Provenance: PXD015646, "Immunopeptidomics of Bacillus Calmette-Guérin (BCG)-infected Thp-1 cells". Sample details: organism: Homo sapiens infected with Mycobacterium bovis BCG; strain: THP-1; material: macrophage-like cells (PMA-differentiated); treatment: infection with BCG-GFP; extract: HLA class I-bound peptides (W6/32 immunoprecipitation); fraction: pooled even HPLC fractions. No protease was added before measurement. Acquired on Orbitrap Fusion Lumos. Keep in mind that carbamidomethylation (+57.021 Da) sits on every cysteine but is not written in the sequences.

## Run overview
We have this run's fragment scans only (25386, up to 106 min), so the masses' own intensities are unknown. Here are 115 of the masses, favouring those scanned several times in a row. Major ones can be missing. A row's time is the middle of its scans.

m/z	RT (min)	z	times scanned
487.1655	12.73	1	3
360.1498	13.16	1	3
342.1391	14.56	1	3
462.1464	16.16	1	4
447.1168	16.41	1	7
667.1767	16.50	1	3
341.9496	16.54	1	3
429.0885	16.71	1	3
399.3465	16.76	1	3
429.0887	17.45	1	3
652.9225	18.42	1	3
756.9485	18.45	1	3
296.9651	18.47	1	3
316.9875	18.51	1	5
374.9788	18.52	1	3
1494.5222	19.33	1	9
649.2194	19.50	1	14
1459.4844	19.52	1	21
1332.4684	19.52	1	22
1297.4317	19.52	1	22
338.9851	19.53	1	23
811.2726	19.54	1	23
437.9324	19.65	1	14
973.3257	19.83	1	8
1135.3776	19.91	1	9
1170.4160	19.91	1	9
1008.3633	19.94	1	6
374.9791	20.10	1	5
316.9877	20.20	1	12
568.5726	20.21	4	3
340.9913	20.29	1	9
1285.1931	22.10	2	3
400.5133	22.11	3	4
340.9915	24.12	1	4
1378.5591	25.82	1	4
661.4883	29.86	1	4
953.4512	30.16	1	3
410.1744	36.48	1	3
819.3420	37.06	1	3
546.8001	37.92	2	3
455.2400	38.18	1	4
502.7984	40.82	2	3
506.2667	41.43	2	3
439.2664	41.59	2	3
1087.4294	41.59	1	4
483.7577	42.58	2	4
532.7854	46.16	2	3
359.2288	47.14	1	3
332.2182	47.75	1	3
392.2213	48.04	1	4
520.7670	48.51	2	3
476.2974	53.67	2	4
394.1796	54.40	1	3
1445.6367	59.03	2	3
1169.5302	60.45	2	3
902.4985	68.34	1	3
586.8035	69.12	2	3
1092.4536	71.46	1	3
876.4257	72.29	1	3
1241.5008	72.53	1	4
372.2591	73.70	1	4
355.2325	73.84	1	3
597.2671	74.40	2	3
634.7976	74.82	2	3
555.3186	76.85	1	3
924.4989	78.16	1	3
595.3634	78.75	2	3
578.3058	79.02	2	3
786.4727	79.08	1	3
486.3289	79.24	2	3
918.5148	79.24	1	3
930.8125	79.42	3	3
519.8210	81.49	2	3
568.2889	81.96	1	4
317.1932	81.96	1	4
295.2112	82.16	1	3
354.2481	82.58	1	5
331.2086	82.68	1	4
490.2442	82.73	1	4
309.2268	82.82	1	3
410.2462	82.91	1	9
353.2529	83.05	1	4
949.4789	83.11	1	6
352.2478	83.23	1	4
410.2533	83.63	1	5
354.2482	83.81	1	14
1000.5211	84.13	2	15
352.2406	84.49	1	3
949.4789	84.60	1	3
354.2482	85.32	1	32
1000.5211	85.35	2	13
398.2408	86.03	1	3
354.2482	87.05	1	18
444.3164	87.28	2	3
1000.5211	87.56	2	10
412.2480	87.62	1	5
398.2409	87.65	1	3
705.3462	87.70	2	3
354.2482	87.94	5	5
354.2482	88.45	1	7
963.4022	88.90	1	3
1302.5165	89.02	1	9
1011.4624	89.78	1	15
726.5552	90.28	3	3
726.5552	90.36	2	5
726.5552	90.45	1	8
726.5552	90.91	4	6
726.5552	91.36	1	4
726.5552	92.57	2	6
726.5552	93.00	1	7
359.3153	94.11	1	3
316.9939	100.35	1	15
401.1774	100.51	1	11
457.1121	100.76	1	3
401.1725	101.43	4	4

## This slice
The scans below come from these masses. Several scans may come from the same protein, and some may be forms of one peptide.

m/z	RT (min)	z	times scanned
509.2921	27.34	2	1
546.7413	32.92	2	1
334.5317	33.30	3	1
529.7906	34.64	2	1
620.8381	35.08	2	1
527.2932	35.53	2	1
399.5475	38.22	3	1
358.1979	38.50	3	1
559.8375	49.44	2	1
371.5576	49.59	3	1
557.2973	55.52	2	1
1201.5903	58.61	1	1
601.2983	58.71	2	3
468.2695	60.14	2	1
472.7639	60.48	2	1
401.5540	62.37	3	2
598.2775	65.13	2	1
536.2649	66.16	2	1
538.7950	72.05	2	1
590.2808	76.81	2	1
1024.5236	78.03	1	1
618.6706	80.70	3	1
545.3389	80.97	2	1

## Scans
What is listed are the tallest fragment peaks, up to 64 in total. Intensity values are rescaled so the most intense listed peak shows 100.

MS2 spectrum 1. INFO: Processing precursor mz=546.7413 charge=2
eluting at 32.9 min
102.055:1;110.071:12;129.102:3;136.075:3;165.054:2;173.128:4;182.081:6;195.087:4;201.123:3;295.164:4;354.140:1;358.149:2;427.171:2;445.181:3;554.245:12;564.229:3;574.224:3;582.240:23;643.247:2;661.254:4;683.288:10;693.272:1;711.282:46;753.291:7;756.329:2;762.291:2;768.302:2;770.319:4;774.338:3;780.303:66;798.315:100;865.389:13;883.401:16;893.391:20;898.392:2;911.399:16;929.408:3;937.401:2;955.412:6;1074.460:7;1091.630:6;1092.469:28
Fragment assignments:
* 182.08 = y1 +Y
* 295.16 = y2 +L
* 898.39 = y7
* 955.41 = y8 +G
* 195.09 = b2 +HG
* 358.15 = b3 +Y
* 445.18 = b4 +S
* 582.24 = b5 +H
* 711.28 = b6 +E
* 798.32 = b7 +S
* 911.40 = b8 +L
* 937.40 = y8-H2O
* 427.17 = b4-H2O
* 564.23 = b5-H2O
* 693.27 = b6-H2O
* 780.30 = b7-H2O
* 893.39 = b8-H2O
* 554.25 = a5
* 683.29 = a6
* 770.32 = a7
* 883.40 = a8
* 1092.47 = precursor
* 173.13 = internal-SL-CO
* 201.12 = internal-SL
* 354.14 = internal-SHE
* 102.06 = E immonium
* 110.07 = H immonium
* 136.08 = Y immonium
Sequence: HGYSHESLY
P(correct): 99%
Source protein: Zinc transporter SLC39A7 (SLC39A7, Q92504, Homo sapiens)

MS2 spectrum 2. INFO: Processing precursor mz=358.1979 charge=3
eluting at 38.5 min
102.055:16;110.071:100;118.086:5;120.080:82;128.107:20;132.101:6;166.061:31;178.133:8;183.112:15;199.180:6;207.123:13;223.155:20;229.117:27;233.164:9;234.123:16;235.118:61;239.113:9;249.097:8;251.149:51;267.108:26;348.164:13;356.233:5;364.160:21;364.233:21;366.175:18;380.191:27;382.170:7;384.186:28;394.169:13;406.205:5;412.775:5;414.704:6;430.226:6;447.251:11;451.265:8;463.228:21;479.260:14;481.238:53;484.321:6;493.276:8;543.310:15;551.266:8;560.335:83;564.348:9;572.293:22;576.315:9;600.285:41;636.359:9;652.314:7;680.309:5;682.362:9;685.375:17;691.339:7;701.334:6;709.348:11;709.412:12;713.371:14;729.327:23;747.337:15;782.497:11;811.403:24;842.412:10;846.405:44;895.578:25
Fragment assignments:
* 118.09 = y1 +V
* 384.19 = y3 +HE
* 481.24 = y4 +P
* 709.35 = y6 +EV
* 846.41 = y7 +H
* 364.23 = b3 +LLH
* 493.28 = b4 +E
* 229.12 = y2-H2O
* 366.18 = y3-H2O
* 463.23 = y4-H2O
* 691.34 = y6-H2O
* 414.70 = y7-H2O 2+
* 199.18 = a2
* 364.16 = internal-PHE
* 380.19 = internal-LHE
* 479.26 = internal-LHEV
* 102.06 = E immonium
* 110.07 = H immonium
Sequence: LLHEVPHEV
P(correct): 99%
Source protein: Zinc transporter SLC39A7 (SLC39A7, Q92504, Homo sapiens)

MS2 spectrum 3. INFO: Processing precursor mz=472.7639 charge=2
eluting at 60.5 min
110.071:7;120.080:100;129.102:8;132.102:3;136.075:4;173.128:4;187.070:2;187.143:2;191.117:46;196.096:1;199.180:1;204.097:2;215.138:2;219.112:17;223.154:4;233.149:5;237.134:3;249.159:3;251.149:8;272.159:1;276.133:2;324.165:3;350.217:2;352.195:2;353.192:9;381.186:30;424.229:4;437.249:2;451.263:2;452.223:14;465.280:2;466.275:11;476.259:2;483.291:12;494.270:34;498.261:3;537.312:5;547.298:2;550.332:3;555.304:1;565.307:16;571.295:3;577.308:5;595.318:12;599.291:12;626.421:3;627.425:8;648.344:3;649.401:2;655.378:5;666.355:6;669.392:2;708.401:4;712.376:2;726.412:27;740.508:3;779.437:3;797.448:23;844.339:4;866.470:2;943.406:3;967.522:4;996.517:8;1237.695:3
Fragment assignments:
* 132.10 = y1 +L
* 233.15 = y2 +T
* 483.29 = y4 +HI
* 669.39 = y6 +SV
* 726.41 = y7 +G
* 797.45 = y8 +A
* 219.11 = b2 +FA
* 276.13 = b3 +G
* 599.29 = b6 +SVH
* 712.38 = b7 +I
* 215.14 = y2-H2O
* 465.28 = y4-H2O
* 708.40 = y7-H2O
* 779.44 = y8-H2O
* 191.12 = a2
* 571.30 = a6
* 223.15 = internal-HI-CO
* 237.13 = internal-VH
* 251.15 = internal-HI
* 324.17 = internal-SVH
* 350.22 = internal-VHI
* 352.20 = internal-HIT
* 381.19 = internal-GSVH
* 437.25 = internal-SVHI
* 451.26 = internal-VHIT
* 110.07 = H immonium
* 120.08 = F immonium
Sequence: FAGSVHITL
P(correct): 99%
Source protein: MICAL-like protein 2 (MICALL2, Q8IY33, Homo sapiens)

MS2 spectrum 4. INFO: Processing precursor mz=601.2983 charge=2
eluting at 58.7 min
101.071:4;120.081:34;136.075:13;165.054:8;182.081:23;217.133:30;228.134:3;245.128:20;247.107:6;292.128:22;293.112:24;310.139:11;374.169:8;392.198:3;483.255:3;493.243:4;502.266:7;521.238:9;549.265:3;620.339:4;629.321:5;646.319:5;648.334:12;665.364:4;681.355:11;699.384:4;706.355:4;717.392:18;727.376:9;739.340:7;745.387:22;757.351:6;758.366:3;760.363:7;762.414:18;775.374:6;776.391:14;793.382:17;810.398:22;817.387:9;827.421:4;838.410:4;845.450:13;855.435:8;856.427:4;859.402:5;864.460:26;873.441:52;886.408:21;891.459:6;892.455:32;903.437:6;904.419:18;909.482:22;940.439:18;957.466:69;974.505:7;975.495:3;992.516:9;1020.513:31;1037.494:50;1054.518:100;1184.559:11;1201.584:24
Fragment assignments:
* 182.08 = y1 +Y
* 310.14 = y2 +Q
* 681.36 = y6
* 810.40 = y7 +E
* 957.47 = y8 +F
* 1054.52 = y9 +P
* 245.13 = b2 +FP
* 392.20 = b3 +F
* 521.24 = b4 +E
* 706.36 = b6 +KG
* 793.38 = b7 +S
* 892.46 = b8 +V
* 1020.51 = b9 +Q
* 292.13 = y2-H2O
* 293.11 = y2-NH3
* 940.44 = y8-NH3
* 1037.49 = y9-NH3
* 775.37 = b7-H2O
* 217.13 = a2
* 493.24 = a4
* 864.46 = a8
* 992.52 = a9
* 1201.58 = precursor
* 228.13 = internal-VQ
* 374.17 = internal-PFE
* 502.27 = internal-PFEK
* 646.32 = internal-PFEKGS
* 101.07 = Q immonium
* 120.08 = F immonium
* 136.08 = Y immonium
Sequence: FPFEKGSVQY
P(correct): 99%
Source protein: Protein DEK (DEK, P35659, Homo sapiens)

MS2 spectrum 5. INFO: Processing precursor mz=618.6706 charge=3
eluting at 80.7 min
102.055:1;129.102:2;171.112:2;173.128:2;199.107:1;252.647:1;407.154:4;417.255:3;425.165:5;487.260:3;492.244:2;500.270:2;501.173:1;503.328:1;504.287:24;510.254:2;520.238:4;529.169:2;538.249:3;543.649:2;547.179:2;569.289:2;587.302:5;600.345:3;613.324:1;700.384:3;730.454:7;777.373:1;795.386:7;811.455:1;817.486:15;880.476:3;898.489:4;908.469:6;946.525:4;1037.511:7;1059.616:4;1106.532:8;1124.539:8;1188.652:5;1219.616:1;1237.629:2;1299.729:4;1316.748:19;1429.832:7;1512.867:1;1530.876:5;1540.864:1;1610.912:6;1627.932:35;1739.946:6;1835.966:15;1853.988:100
Fragment assignments:
* 417.26 = y3 +KRN
* 504.29 = y4 +S
* 252.65 = y4 2+
* 730.45 = y6 +II
* 817.49 = y7 +S
* 946.53 = y8 +E
* 1059.62 = y9 +L
* 1188.65 = y10 +E
* 1316.75 = y11 +K
* 1429.83 = y12 +I
* 1530.88 = y13 +T
* 1627.93 = y14 +P
* 425.17 = b4
* 538.25 = b5 +I
* 795.39 = b7 +KE
* 908.47 = b8 +L
* 1037.51 = b9 +E
* 1124.54 = b10 +S
* 1237.63 = b11 +I
* 487.26 = y4-NH3
* 600.35 = y5-NH3
* 1299.73 = y11-NH3
* 1512.87 = y13-H2O
* 1610.91 = y14-NH3
* 407.15 = b4-H2O
* 520.24 = b5-H2O
* 777.37 = b7-H2O
* 510.25 = b9-H2O 2+
* 1106.53 = b10-H2O
* 1219.62 = b11-H2O
* 880.48 = a8
* 1853.99 = precursor
* 171.11 = internal-PT-CO
* 199.11 = internal-PT
* 500.27 = internal-KELE
* 102.06 = E immonium
Sequence: (pyro)-QDPTIKELESIISKRN
P(correct): 99%
Source protein: ADP-ribosyl cyclase/cyclic ADP-ribose hydrolase 1 (CD38, P28907, Homo sapiens)

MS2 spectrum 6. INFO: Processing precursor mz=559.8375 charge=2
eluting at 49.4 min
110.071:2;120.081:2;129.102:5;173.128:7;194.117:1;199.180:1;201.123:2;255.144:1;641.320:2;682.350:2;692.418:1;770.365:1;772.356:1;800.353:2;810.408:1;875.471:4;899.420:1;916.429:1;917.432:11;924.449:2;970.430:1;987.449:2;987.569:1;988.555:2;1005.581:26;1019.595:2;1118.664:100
Fragment assignments:
* 692.42 = y5
* 1005.58 = y8 +LAE
* 987.57 = b8
* 875.47 = y7-NH3
* 988.56 = y8-NH3
* 199.18 = a2
* 1118.66 = precursor
* 120.08 = F immonium
Sequence: ILAERTFRL
P(correct): 90%
Source protein: TBC1 domain family member 8 (TBC1D8, O95759, Homo sapiens)

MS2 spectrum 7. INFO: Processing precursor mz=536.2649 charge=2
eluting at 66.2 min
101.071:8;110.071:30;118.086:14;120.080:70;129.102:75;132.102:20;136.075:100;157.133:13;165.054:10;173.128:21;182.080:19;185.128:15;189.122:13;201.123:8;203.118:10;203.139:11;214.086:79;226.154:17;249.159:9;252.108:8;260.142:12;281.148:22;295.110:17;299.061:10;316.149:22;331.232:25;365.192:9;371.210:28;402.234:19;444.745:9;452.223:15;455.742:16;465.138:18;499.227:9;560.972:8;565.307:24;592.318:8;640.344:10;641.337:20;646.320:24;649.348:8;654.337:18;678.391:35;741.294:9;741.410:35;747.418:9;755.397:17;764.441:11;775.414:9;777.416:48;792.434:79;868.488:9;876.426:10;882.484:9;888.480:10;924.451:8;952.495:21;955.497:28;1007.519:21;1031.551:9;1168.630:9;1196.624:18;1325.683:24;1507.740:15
Fragment assignments:
* 132.10 = y1 +L
* 203.14 = y2 +A
* 331.23 = y3 +K
* 777.42 = y7
* 924.45 = y8 +M(ox)
* 295.11 = b2 +FM(ox)
* 741.29 = b6
* 185.13 = y2-H2O
* 876.43 = b8-CH4SO
* 120.08 = F immonium
Sequence: FM(ox)SDLMKAL
P(correct): 99%
Source protein: Amyloid beta A4 precursor protein-binding family B member 1-interacting protein (APBB1IP, Q7Z5R6, Homo sapiens)

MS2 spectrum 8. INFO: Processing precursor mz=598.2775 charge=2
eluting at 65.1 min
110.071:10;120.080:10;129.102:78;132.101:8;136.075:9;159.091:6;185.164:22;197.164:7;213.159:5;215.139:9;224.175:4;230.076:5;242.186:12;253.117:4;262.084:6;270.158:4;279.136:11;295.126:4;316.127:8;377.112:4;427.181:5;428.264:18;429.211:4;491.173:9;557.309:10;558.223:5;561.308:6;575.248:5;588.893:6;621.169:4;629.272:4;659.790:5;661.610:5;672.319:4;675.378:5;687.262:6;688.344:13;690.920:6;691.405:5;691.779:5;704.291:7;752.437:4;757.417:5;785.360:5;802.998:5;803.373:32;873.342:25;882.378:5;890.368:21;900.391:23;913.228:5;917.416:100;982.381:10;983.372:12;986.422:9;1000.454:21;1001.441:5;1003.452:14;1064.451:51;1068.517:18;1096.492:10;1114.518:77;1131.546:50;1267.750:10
Fragment assignments:
* 132.10 = y1 +L
* 279.14 = y2 +M(ox)
* 242.19 = b2 +KL
* 428.26 = b3 +W
* 557.31 = b4 +E
* 688.34 = b5 +M
* 803.37 = b6 +D
* 917.42 = b7 +N
* 1064.45 = b8 +M(ox)
* 215.14 = y2-CH4SO
* 575.25 = y5-CH4SO
* 704.29 = y6-CH4SO
* 890.37 = y7-CH4SO
* 1003.45 = y8-CH4SO
* 224.18 = b2-H2O
* 785.36 = b6-H2O
* 900.39 = b7-NH3
* 1000.45 = b8-CH4SO
* 377.11 = internal-DNM(ox)
* 429.21 = internal-LWE
* 159.09 = W immonium
Sequence: KLWEMDNM(ox)L
P(correct): 99%
Source protein: MORF4 family-associated protein 1-like 1 (MRFAP1L1, Q96HT8, Homo sapiens) (or a close relative)

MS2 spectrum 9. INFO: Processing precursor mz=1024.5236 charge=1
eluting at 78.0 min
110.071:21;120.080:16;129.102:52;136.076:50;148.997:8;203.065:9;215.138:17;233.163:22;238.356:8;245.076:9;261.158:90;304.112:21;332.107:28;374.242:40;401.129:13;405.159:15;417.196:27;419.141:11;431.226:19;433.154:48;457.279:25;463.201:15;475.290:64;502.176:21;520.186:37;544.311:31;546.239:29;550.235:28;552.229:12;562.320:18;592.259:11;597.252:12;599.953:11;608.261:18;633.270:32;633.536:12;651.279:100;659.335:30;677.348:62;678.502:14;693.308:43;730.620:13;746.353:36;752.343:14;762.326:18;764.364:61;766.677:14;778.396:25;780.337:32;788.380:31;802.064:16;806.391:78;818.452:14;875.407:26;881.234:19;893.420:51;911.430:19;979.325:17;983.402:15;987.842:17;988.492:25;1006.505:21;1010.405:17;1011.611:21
Fragment assignments:
* 463.20 = y4
* 550.24 = y5 +S
* 651.28 = y6 +T
* 764.36 = y7 +I
* 261.16 = b2 +FI
* 374.24 = b3 +I
* 475.29 = b4 +T
* 562.32 = b5 +S
* 677.35 = b6 +D
* 806.39 = b7 +E
* 893.42 = b8 +S
* 633.27 = y6-H2O
* 746.35 = y7-H2O
* 457.28 = b4-H2O
* 544.31 = b5-H2O
* 659.34 = b6-H2O
* 788.38 = b7-H2O
* 875.41 = b8-H2O
* 233.16 = a2
* 778.40 = a7
* 1006.51 = precursor-H2O
* 203.07 = internal-SD
* 215.14 = internal-IT
* 245.08 = internal-DE
* 304.11 = internal-TSD
* 332.11 = internal-SDE
* 417.20 = internal-ITSD
* 419.14 = internal-SDES
* 433.15 = internal-TSDE
* 120.08 = F immonium
Sequence: FIITSDESL
P(correct): 99%
Source protein: Opsin-3 (OPN3, Q9H1Y3, Homo sapiens)

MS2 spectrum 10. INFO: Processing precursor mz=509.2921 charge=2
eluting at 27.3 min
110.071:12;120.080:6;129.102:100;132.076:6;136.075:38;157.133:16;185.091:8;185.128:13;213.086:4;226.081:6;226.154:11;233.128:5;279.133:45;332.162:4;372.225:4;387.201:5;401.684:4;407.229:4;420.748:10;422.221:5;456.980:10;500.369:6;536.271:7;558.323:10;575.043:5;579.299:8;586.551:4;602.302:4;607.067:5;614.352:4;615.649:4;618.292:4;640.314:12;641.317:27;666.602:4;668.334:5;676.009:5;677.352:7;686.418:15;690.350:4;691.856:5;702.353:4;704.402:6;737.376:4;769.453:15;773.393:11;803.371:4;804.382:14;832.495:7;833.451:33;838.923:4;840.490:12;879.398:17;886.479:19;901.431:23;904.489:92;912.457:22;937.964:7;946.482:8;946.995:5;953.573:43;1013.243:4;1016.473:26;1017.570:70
Fragment assignments:
* 558.32 = y5
* 686.42 = y6 +K
* 833.45 = y7 +M(ox)
* 904.49 = y8 +A
* 185.13 = b2 +IA
* 332.16 = b3 +M(ox)
* 886.48 = b8
* 769.45 = y7-CH4SO
* 840.49 = y8-CH4SO
* 157.13 = a2
* 1017.57 = precursor
Sequence: IAM(ox)KNSPKL
P(correct): 99%
Source protein: Transmembrane protein 144 (TMEM144, Q7Z5S9, Homo sapiens)

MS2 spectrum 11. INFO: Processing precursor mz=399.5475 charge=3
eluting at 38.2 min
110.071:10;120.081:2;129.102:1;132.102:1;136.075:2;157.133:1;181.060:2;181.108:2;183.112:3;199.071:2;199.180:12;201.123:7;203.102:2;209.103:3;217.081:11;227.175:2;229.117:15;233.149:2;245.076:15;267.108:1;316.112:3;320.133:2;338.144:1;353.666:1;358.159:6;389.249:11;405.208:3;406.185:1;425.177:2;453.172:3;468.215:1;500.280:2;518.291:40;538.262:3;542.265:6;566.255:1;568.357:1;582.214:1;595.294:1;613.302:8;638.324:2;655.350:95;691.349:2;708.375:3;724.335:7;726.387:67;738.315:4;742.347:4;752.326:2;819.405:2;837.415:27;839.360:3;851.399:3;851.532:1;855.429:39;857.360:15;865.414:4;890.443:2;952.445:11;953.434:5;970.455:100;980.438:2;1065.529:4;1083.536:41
Fragment assignments:
* 132.10 = y1 +L
* 233.15 = y2 +T
* 389.25 = y3 +R
* 518.29 = y4 +E
* 655.35 = y5 +H
* 726.39 = y6 +A
* 855.43 = y7 +E
* 970.46 = y8 +D
* 1083.54 = y9 +L
* 227.18 = b2 +IL
* 1065.53 = b9
* 500.28 = y4-H2O
* 638.32 = y5-NH3
* 708.38 = y6-H2O
* 837.42 = y7-H2O
* 952.45 = y8-H2O
* 953.43 = y8-NH3
* 199.18 = a2
* 181.11 = internal-AH-CO
* 201.12 = internal-LD-CO
* 209.10 = internal-AH
* 217.08 = internal-DE-CO
* 229.12 = internal-LD
* 245.08 = internal-DE
* 267.11 = internal-HE
* 316.11 = internal-DEA
* 320.13 = internal-EAH-H2O
* 338.14 = internal-EAH
* 358.16 = internal-LDE
* 453.17 = internal-DEAH
* 110.07 = H immonium
Sequence: ILDEAHERTL
P(correct): 90%
Alternative assignments: ILDEAHERTI, 10%
The sequence fits with Ile and with Leu.
Source protein: ATP-dependent RNA helicase DHX15 (DHX15, O43143, Homo sapiens) (or a close relative)

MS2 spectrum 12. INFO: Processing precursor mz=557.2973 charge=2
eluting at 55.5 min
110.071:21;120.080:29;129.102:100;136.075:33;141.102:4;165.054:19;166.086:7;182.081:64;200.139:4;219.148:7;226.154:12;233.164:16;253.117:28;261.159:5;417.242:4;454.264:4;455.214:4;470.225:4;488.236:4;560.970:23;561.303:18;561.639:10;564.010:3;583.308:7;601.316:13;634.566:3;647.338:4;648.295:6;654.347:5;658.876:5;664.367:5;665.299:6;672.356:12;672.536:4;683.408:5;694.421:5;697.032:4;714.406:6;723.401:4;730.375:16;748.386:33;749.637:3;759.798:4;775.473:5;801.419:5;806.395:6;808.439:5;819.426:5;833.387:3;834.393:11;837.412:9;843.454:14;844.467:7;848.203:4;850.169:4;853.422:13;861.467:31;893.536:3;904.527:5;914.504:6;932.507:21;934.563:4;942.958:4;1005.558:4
Fragment assignments:
* 182.08 = y1 +Y
* 253.12 = y2 +A
* 853.42 = y7
* 261.16 = b2 +FL
* 647.34 = b5 +KEE
* 748.39 = b6 +T
* 861.47 = b7 +L
* 932.51 = b8 +A
* 730.38 = b6-H2O
* 843.45 = b7-H2O
* 233.16 = a2
* 488.24 = internal-KEET
* 120.08 = F immonium
* 136.08 = Y immonium
Sequence: FLKEETLAY
P(correct): 98%
Source protein: E3 ubiquitin-protein ligase RNF14 (RNF14, Q9UBS8, Homo sapiens)

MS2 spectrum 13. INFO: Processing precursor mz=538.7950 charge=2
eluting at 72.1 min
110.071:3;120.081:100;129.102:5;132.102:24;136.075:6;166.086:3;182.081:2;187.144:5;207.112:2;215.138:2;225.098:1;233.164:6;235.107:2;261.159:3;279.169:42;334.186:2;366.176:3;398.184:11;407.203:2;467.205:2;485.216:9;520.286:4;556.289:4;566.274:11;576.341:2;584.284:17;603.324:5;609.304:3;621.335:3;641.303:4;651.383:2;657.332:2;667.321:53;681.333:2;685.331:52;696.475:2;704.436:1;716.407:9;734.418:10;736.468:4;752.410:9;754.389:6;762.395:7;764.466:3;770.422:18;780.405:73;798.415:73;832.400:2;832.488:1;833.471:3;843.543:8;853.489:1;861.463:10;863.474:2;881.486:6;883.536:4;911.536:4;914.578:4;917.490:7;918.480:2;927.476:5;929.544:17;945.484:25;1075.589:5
Fragment assignments:
* 132.10 = y1 +L
* 279.17 = y2 +F
* 929.54 = y8
* 398.18 = b3 +M(ox)LH
* 485.22 = b4 +S
* 584.28 = b5 +V
* 685.33 = b6 +T
* 798.42 = b7 +L
* 945.48 = b8 +F
* 261.16 = y2-H2O
* 911.54 = y8-H2O
* 334.19 = b3-CH4SO
* 467.21 = b4-H2O
* 520.29 = b5-CH4SO
* 566.27 = b5-H2O
* 621.34 = b6-CH4SO
* 667.32 = b6-H2O
* 734.42 = b7-CH4SO
* 780.41 = b7-H2O
* 881.49 = b8-CH4SO
* 927.48 = b8-H2O
* 556.29 = a5
* 657.33 = a6
* 770.42 = a7
* 917.49 = a8
* 187.14 = internal-TL-CO
* 215.14 = internal-TL
* 225.10 = internal-HS
* 110.07 = H immonium
* 120.08 = F immonium
Sequence: M(ox)LHSVTLFL
P(correct): 99%
Source protein: Secretory carrier-associated membrane protein 2 (SCAMP2, O15127, Homo sapiens)

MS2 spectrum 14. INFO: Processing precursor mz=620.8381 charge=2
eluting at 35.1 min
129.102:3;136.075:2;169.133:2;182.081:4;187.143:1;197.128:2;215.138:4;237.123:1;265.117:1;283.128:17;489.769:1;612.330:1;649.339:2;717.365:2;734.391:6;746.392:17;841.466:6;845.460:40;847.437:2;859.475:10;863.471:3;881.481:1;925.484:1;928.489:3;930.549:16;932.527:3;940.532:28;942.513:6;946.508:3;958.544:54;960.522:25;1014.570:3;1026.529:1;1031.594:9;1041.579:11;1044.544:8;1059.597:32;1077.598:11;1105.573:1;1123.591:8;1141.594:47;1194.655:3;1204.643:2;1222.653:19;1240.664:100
Fragment assignments:
* 182.08 = y1 +Y
* 283.13 = y2 +T
* 881.48 = y7
* 1044.54 = y8 +Y
* 1141.59 = y9 +P
* 197.13 = b2 +VP
* 717.37 = b6
* 845.46 = b7 +K
* 958.54 = b8 +L
* 1059.60 = b9 +T
* 265.12 = y2-H2O
* 863.47 = y7-H2O
* 1026.53 = y8-H2O
* 1123.59 = y9-H2O
* 940.53 = b8-H2O
* 1041.58 = b9-H2O
* 169.13 = a2
* 930.55 = a8
* 1031.59 = a9
* 1240.66 = precursor
* 187.14 = internal-LT-CO
* 215.14 = internal-LT
* 746.39 = internal-PYRNSK
* 136.08 = Y immonium
Sequence: VPYRNSKLTY
P(correct): 99%
Source protein: Kinesin-like protein KIFC1 (KIFC1, Q9BW19, Homo sapiens)

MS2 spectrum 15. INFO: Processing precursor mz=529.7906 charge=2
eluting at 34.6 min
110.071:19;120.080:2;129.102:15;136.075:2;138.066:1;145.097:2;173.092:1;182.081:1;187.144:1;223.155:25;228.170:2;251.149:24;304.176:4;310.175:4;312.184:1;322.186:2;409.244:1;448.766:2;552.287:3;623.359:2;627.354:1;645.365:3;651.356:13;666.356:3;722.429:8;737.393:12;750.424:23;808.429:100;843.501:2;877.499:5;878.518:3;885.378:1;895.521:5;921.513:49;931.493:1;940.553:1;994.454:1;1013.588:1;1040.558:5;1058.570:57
Fragment assignments:
* 182.08 = y1 +Y
* 666.36 = y5
* 737.39 = y6 +A
* 808.43 = y7 +A
* 921.51 = y8 +L
* 251.15 = b2 +HL
* 322.19 = b3 +A
* 877.50 = b8
* 304.18 = b3-H2O
* 223.16 = a2
* 1058.57 = precursor
* 110.07 = H immonium
* 136.08 = Y immonium
Sequence: HLAASRLQY
P(correct): 99%
Source protein: Ubiquitin carboxyl-terminal hydrolase 9X (USP9X, Q93008, Homo sapiens)

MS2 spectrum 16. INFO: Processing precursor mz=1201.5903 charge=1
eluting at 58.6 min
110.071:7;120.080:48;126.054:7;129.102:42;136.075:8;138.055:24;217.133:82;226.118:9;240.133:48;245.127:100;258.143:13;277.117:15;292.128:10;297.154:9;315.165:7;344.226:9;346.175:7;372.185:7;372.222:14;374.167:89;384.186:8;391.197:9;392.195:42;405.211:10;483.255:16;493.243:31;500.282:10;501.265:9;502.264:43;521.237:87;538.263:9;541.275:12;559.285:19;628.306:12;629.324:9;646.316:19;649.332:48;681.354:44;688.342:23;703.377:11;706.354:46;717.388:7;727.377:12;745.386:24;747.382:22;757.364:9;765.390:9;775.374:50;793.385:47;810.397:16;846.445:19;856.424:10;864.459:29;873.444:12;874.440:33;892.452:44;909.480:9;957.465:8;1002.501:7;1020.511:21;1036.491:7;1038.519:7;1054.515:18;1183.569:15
Same neutral mass as scan 4, in a different charge state and at about the same time. Recurring here: that scan's b6, b7, b8, b9, y6, y7, y8 and y9.
Fragment assignments:
* 681.35 = y6
* 810.40 = y7 +E
* 957.47 = y8 +F
* 1054.52 = y9 +P
* 245.13 = b2 +FP
* 392.20 = b3 +F
* 521.24 = b4 +E
* 649.33 = b5 +K
* 706.35 = b6 +G
* 793.39 = b7 +S
* 892.45 = b8 +V
* 1020.51 = b9 +Q
* 292.13 = y2-H2O
* 391.20 = y3-H2O
* 688.34 = b6-H2O
* 775.37 = b7-H2O
* 874.44 = b8-H2O
* 1002.50 = b9-H2O
* 217.13 = a2
* 493.24 = a4
* 765.39 = a7
* 864.46 = a8
* 1183.57 = precursor-H2O
* 240.13 = internal-EK-H2O
* 258.14 = internal-EK
* 277.12 = internal-FE
* 297.15 = internal-EKG-H2O
* 315.17 = internal-EKG
* 372.19 = internal-GSVQ
* 372.22 = internal-KGSV
* 374.17 = internal-PFE
* 405.21 = internal-FEK
* 502.26 = internal-PFEK
* 559.29 = internal-PFEKG
* 646.32 = internal-PFEKGS
* 120.08 = F immonium
* 136.08 = Y immonium
Sequence: FPFEKGSVQY
P(correct): 99%
Source protein: Protein DEK (DEK, P35659, Homo sapiens)

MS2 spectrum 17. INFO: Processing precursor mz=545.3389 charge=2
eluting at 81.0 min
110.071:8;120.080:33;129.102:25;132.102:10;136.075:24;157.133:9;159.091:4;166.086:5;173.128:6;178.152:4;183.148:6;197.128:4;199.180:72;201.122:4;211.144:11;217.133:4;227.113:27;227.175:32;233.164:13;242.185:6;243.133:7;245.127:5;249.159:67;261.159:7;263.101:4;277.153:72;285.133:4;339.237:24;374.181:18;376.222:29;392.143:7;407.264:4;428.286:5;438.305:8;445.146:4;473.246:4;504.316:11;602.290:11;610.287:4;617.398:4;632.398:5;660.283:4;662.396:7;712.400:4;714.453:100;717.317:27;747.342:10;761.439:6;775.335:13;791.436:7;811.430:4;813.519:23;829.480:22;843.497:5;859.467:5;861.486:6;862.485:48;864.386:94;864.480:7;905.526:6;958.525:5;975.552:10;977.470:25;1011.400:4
Fragment assignments:
* 132.10 = y1 +L
* 504.32 = y4 +KPF
* 617.40 = y5 +L
* 813.52 = y7 +VP
* 407.26 = y7 2+
* 277.15 = b2 +YL
* 376.22 = b3 +V
* 714.45 = b6 +PLK
* 261.16 = y2-H2O
* 249.16 = a2
* 339.24 = internal-PLK
* 438.31 = internal-VPLK
* 120.08 = F immonium
* 136.08 = Y immonium
Sequence: YLVPLKPFL
P(correct): 99%
Source protein: Embigin (EMB, Q6PCB8, Homo sapiens)

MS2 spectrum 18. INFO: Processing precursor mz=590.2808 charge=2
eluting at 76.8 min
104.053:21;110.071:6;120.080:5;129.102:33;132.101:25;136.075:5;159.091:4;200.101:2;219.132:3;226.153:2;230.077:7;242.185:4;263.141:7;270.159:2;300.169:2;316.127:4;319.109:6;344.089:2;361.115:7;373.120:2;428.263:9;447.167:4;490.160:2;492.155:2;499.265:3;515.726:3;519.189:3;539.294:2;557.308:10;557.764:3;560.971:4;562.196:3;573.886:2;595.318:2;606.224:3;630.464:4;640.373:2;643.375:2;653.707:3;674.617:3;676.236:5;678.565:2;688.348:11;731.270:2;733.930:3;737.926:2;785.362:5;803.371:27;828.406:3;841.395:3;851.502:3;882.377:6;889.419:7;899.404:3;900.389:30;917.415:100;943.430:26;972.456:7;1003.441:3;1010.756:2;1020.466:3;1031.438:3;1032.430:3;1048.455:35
Compared with scan 8, the neutral mass is about 15.99 Da lighter. Shared peaks include that scan's b2, b3, b4, b5, b6, b7 and y1. Moved by the same mass: scan 8's b8 to 1048.46, y2 to 263.14.
Fragment assignments:
* 132.10 = y1 +L
* 263.14 = y2 +M
* 242.19 = b2 +KL
* 428.26 = b3 +W
* 557.31 = b4 +E
* 688.35 = b5 +M
* 803.37 = b6 +D
* 917.42 = b7 +N
* 1048.46 = b8 +M
* 606.22 = y5-NH3
* 539.29 = b4-H2O
* 785.36 = b6-H2O
* 899.40 = b7-H2O
* 900.39 = b7-NH3
* 1031.44 = b8-NH3
* 515.73 = b8-H2O 2+
* 889.42 = a7
* 1020.47 = a8
* 230.08 = internal-DN
* 300.17 = internal-LW
* 316.13 = internal-WE
* 361.12 = internal-MDN
* 447.17 = internal-WEM
* 490.16 = internal-EMDN
* 492.16 = internal-MDNM
* 562.20 = internal-WEMD
* 104.05 = M immonium
* 159.09 = W immonium
Sequence: KLWEMDNML
P(correct): 99%
Source protein: MORF4 family-associated protein 1-like 1 (MRFAP1L1, Q96HT8, Homo sapiens) (or a close relative)

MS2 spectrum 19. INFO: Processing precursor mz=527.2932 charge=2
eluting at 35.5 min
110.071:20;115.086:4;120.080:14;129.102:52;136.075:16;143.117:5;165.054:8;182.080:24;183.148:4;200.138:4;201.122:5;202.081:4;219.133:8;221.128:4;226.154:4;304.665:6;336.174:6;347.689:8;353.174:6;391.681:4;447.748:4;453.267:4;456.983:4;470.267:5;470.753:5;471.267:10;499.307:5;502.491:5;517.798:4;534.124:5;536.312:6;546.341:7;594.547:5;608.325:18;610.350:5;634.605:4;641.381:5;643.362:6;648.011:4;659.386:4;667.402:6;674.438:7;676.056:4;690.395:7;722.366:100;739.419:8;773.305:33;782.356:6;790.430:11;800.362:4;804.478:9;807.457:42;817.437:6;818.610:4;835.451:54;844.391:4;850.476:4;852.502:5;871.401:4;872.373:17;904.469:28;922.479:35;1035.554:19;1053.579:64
Fragment assignments:
* 219.13 = y2 +SL
* 739.42 = y6
* 852.50 = y7 +I
* 470.27 = y8 2+ +S
* 202.08 = b2 +NS
* 471.27 = b4 +IR
* 608.33 = b5 +H
* 304.67 = b5 2+
* 722.37 = b6 +N
* 835.45 = b7 +L
* 922.48 = b8 +S
* 201.12 = y2-H2O
* 353.17 = b6-NH3 2+
* 817.44 = b7-H2O
* 904.47 = b8-H2O
* 807.46 = a7
* 1053.58 = precursor
* 110.07 = H immonium
Sequence: NSIRHNLSL
P(correct): 99%
Source protein: Forkhead box protein O3 (FOXO3, O43524, Homo sapiens) (or a close relative)

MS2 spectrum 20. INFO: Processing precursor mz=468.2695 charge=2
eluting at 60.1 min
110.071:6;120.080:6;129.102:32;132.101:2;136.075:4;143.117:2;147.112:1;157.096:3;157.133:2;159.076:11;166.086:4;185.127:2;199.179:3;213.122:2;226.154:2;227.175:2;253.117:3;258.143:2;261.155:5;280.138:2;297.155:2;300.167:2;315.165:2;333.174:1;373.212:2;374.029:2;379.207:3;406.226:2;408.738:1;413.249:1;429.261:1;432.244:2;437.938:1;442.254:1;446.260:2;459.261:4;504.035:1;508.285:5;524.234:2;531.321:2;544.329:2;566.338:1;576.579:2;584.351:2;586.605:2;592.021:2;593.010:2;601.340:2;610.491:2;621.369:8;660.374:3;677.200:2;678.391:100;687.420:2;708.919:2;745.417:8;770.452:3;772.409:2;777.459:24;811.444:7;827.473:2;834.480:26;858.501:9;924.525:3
Fragment assignments:
* 166.09 = y1 +F
* 253.12 = y2 +S
* 508.29 = y4 +RV
* 621.37 = y5 +I
* 678.39 = y6 +G
* 777.46 = y7 +V
* 834.48 = y8 +G
* 159.08 = b2 +TG
* 258.14 = b3 +V
* 315.17 = b4 +G
* 584.35 = b6 +IR
* 770.45 = b8 +VS
* 660.37 = y6-H2O
* 408.74 = y8-H2O 2+
* 297.16 = b4-H2O
* 566.34 = b6-H2O
* 459.26 = precursor-H2O 2+
* 129.10 = internal-GV-CO
* 157.10 = internal-GV
* 120.08 = F immonium
Sequence: TGVGIRVSF
P(correct): 99%
Source protein: Structural maintenance of chromosomes protein 3 (SMC3, Q9UQE7, Homo sapiens)

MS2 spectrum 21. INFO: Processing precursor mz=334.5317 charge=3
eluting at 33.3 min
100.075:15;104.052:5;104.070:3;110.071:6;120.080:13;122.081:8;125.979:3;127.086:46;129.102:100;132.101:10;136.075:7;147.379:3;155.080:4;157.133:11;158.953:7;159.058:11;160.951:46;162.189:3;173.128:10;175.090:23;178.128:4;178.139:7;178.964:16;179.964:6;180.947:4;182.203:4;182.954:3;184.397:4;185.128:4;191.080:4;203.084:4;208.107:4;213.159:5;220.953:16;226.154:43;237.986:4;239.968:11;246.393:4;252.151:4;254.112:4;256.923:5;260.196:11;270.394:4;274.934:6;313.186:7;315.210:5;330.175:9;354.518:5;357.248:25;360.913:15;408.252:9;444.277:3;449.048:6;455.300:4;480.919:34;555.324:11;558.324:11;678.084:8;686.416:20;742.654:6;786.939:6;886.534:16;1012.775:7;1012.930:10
Compared with scan 10, the neutral mass is about 16.00 Da lighter. Shared peaks include scan 10's b2, y5 and y6.
Fragment assignments:
* 132.10 = y1 +L
* 260.20 = y2 +K
* 357.25 = y3 +P
* 444.28 = y4 +S
* 558.32 = y5 +N
* 686.42 = y6 +K
* 185.13 = b2 +IA
* 157.13 = a2
* 104.05 = M immonium
Sequence: IAMKNSPKL
P(correct): 90%
Source protein: Transmembrane protein 144 (TMEM144, Q7Z5S9, Homo sapiens)

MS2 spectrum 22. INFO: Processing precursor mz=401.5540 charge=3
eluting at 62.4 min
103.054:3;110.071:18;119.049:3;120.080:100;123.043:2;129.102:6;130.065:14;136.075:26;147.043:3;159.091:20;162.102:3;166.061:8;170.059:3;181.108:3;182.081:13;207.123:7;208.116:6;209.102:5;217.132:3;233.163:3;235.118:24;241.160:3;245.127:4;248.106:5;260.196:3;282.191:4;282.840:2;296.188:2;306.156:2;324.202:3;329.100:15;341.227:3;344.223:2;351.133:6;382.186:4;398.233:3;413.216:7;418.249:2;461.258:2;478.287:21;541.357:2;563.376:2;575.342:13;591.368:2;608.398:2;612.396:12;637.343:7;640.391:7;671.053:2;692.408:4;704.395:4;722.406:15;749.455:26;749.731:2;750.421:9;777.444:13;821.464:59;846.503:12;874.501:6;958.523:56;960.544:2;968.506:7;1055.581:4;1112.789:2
Fragment assignments:
* 182.08 = y1 +Y
* 637.34 = y4 +RIW
* 750.42 = y5 +I
* 821.46 = y6 +A
* 958.52 = y7 +H
* 1055.58 = y8 +P
* 245.13 = b2 +FP
* 382.19 = b3 +H
* 722.41 = b6 +AIR
* 418.25 = b7 2+ +I
* 704.40 = b6-H2O
* 217.13 = a2
* 181.11 = internal-HA-CO
* 207.12 = internal-PH-CO
* 209.10 = internal-HA
* 235.12 = internal-PH
* 306.16 = internal-PHA
* 341.23 = internal-AIR
* 478.29 = internal-HAIR
* 575.34 = internal-PHAIR
* 110.07 = H immonium
* 120.08 = F immonium
* 136.08 = Y immonium
* 159.09 = W immonium
Sequence: FPHAIRIWY
P(correct): 99%
Source protein: Aminopeptidase O (AOPEP, Q8N6M6, Homo sapiens)

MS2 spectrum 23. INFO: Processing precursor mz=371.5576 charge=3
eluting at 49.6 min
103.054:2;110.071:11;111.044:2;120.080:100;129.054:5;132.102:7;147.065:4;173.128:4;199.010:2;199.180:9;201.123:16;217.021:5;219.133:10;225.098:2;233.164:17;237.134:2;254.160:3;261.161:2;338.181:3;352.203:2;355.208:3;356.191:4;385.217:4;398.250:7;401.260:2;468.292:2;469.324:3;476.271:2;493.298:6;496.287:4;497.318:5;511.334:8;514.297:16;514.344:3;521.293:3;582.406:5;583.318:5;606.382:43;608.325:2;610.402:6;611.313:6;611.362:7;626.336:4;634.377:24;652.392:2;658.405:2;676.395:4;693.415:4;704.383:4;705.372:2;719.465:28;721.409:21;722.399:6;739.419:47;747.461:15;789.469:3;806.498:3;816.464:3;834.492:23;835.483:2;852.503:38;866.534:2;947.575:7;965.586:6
Fragment assignments:
* 132.10 = y1 +L
* 219.13 = y2 +S
* 356.19 = y3 +H
* 611.36 = y5 +RV
* 739.42 = y6 +Q
* 852.50 = y7 +L
* 965.59 = y8 +L
* 261.16 = b2 +FL
* 658.41 = b5 +LQR
* 201.12 = y2-H2O
* 338.18 = y3-H2O
* 721.41 = y6-H2O
* 722.40 = y6-NH3
* 834.49 = y7-H2O
* 835.48 = y7-NH3
* 947.58 = y8-H2O
* 233.16 = a2
* 225.10 = internal-HS
* 237.13 = internal-VH
* 398.25 = internal-LQR
* 497.32 = internal-LQRV
* 511.33 = internal-LLQR
* 521.29 = internal-QRVH
* 110.07 = H immonium
* 120.08 = F immonium
Sequence: FLLQRVHSL
P(correct): 99%
Source protein: Secretory carrier-associated membrane protein 2 (SCAMP2, O15127, Homo sapiens)

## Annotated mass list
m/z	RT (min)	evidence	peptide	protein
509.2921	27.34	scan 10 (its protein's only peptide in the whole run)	IAM(ox)KNSPKL	TMEM144 (rests on one peptide)
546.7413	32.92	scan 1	HGYSHESLY	SLC39A7
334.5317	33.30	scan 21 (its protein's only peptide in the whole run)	IAMKNSPKL	TMEM144 (rests on one peptide)
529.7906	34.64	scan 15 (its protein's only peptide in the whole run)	HLAASRLQY	USP9X (rests on one peptide)
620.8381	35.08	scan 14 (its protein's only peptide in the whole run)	VPYRNSKLTY	KIFC1 (rests on one peptide)
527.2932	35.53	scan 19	NSIRHNLSL	FOXO3 (or a close relative)
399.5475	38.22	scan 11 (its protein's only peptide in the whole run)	ILDEAHERTL	DHX15 (or a close relative) (rests on one peptide)
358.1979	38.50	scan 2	LLHEVPHEV	SLC39A7
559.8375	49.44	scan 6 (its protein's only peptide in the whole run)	ILAERTFRL	TBC1D8 (rests on one peptide)
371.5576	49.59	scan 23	FLLQRVHSL	SCAMP2
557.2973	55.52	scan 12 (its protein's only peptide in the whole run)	FLKEETLAY	RNF14 (rests on one peptide)
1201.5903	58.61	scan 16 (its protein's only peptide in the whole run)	FPFEKGSVQY	DEK (rests on one peptide)
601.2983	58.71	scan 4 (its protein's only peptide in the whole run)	FPFEKGSVQY	DEK (rests on one peptide)
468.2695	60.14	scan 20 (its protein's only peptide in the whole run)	TGVGIRVSF	SMC3 (rests on one peptide)
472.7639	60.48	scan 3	FAGSVHITL	MICALL2
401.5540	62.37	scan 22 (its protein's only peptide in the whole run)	FPHAIRIWY	AOPEP (rests on one peptide)
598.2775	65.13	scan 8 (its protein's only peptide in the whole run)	KLWEMDNM(ox)L	MRFAP1L1 (or a close relative) (rests on one peptide)
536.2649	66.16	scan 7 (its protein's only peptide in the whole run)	FM(ox)SDLMKAL	APBB1IP (rests on one peptide)
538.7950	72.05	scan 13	M(ox)LHSVTLFL	SCAMP2
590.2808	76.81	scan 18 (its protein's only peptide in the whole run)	KLWEMDNML	MRFAP1L1 (or a close relative) (rests on one peptide)
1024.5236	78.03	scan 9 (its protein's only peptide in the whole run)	FIITSDESL	OPN3 (rests on one peptide)
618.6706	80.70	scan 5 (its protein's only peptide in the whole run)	(pyro)-QDPTIKELESIISKRN	CD38 (rests on one peptide)
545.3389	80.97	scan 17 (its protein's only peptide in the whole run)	YLVPLKPFL	EMB (rests on one peptide)

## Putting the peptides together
- Scans 1 and 2: 2 peptides of Zinc transporter SLC39A7 (SLC39A7, Q92504, Homo sapiens). These scans cover residues 94-102 and 356-364 of its 469 residues.
- Scans 13 and 23: 2 peptides of Secretory carrier-associated membrane protein 2 (SCAMP2, O15127, Homo sapiens). These scans cover residues 157-165 and 281-289 of its 329 residues.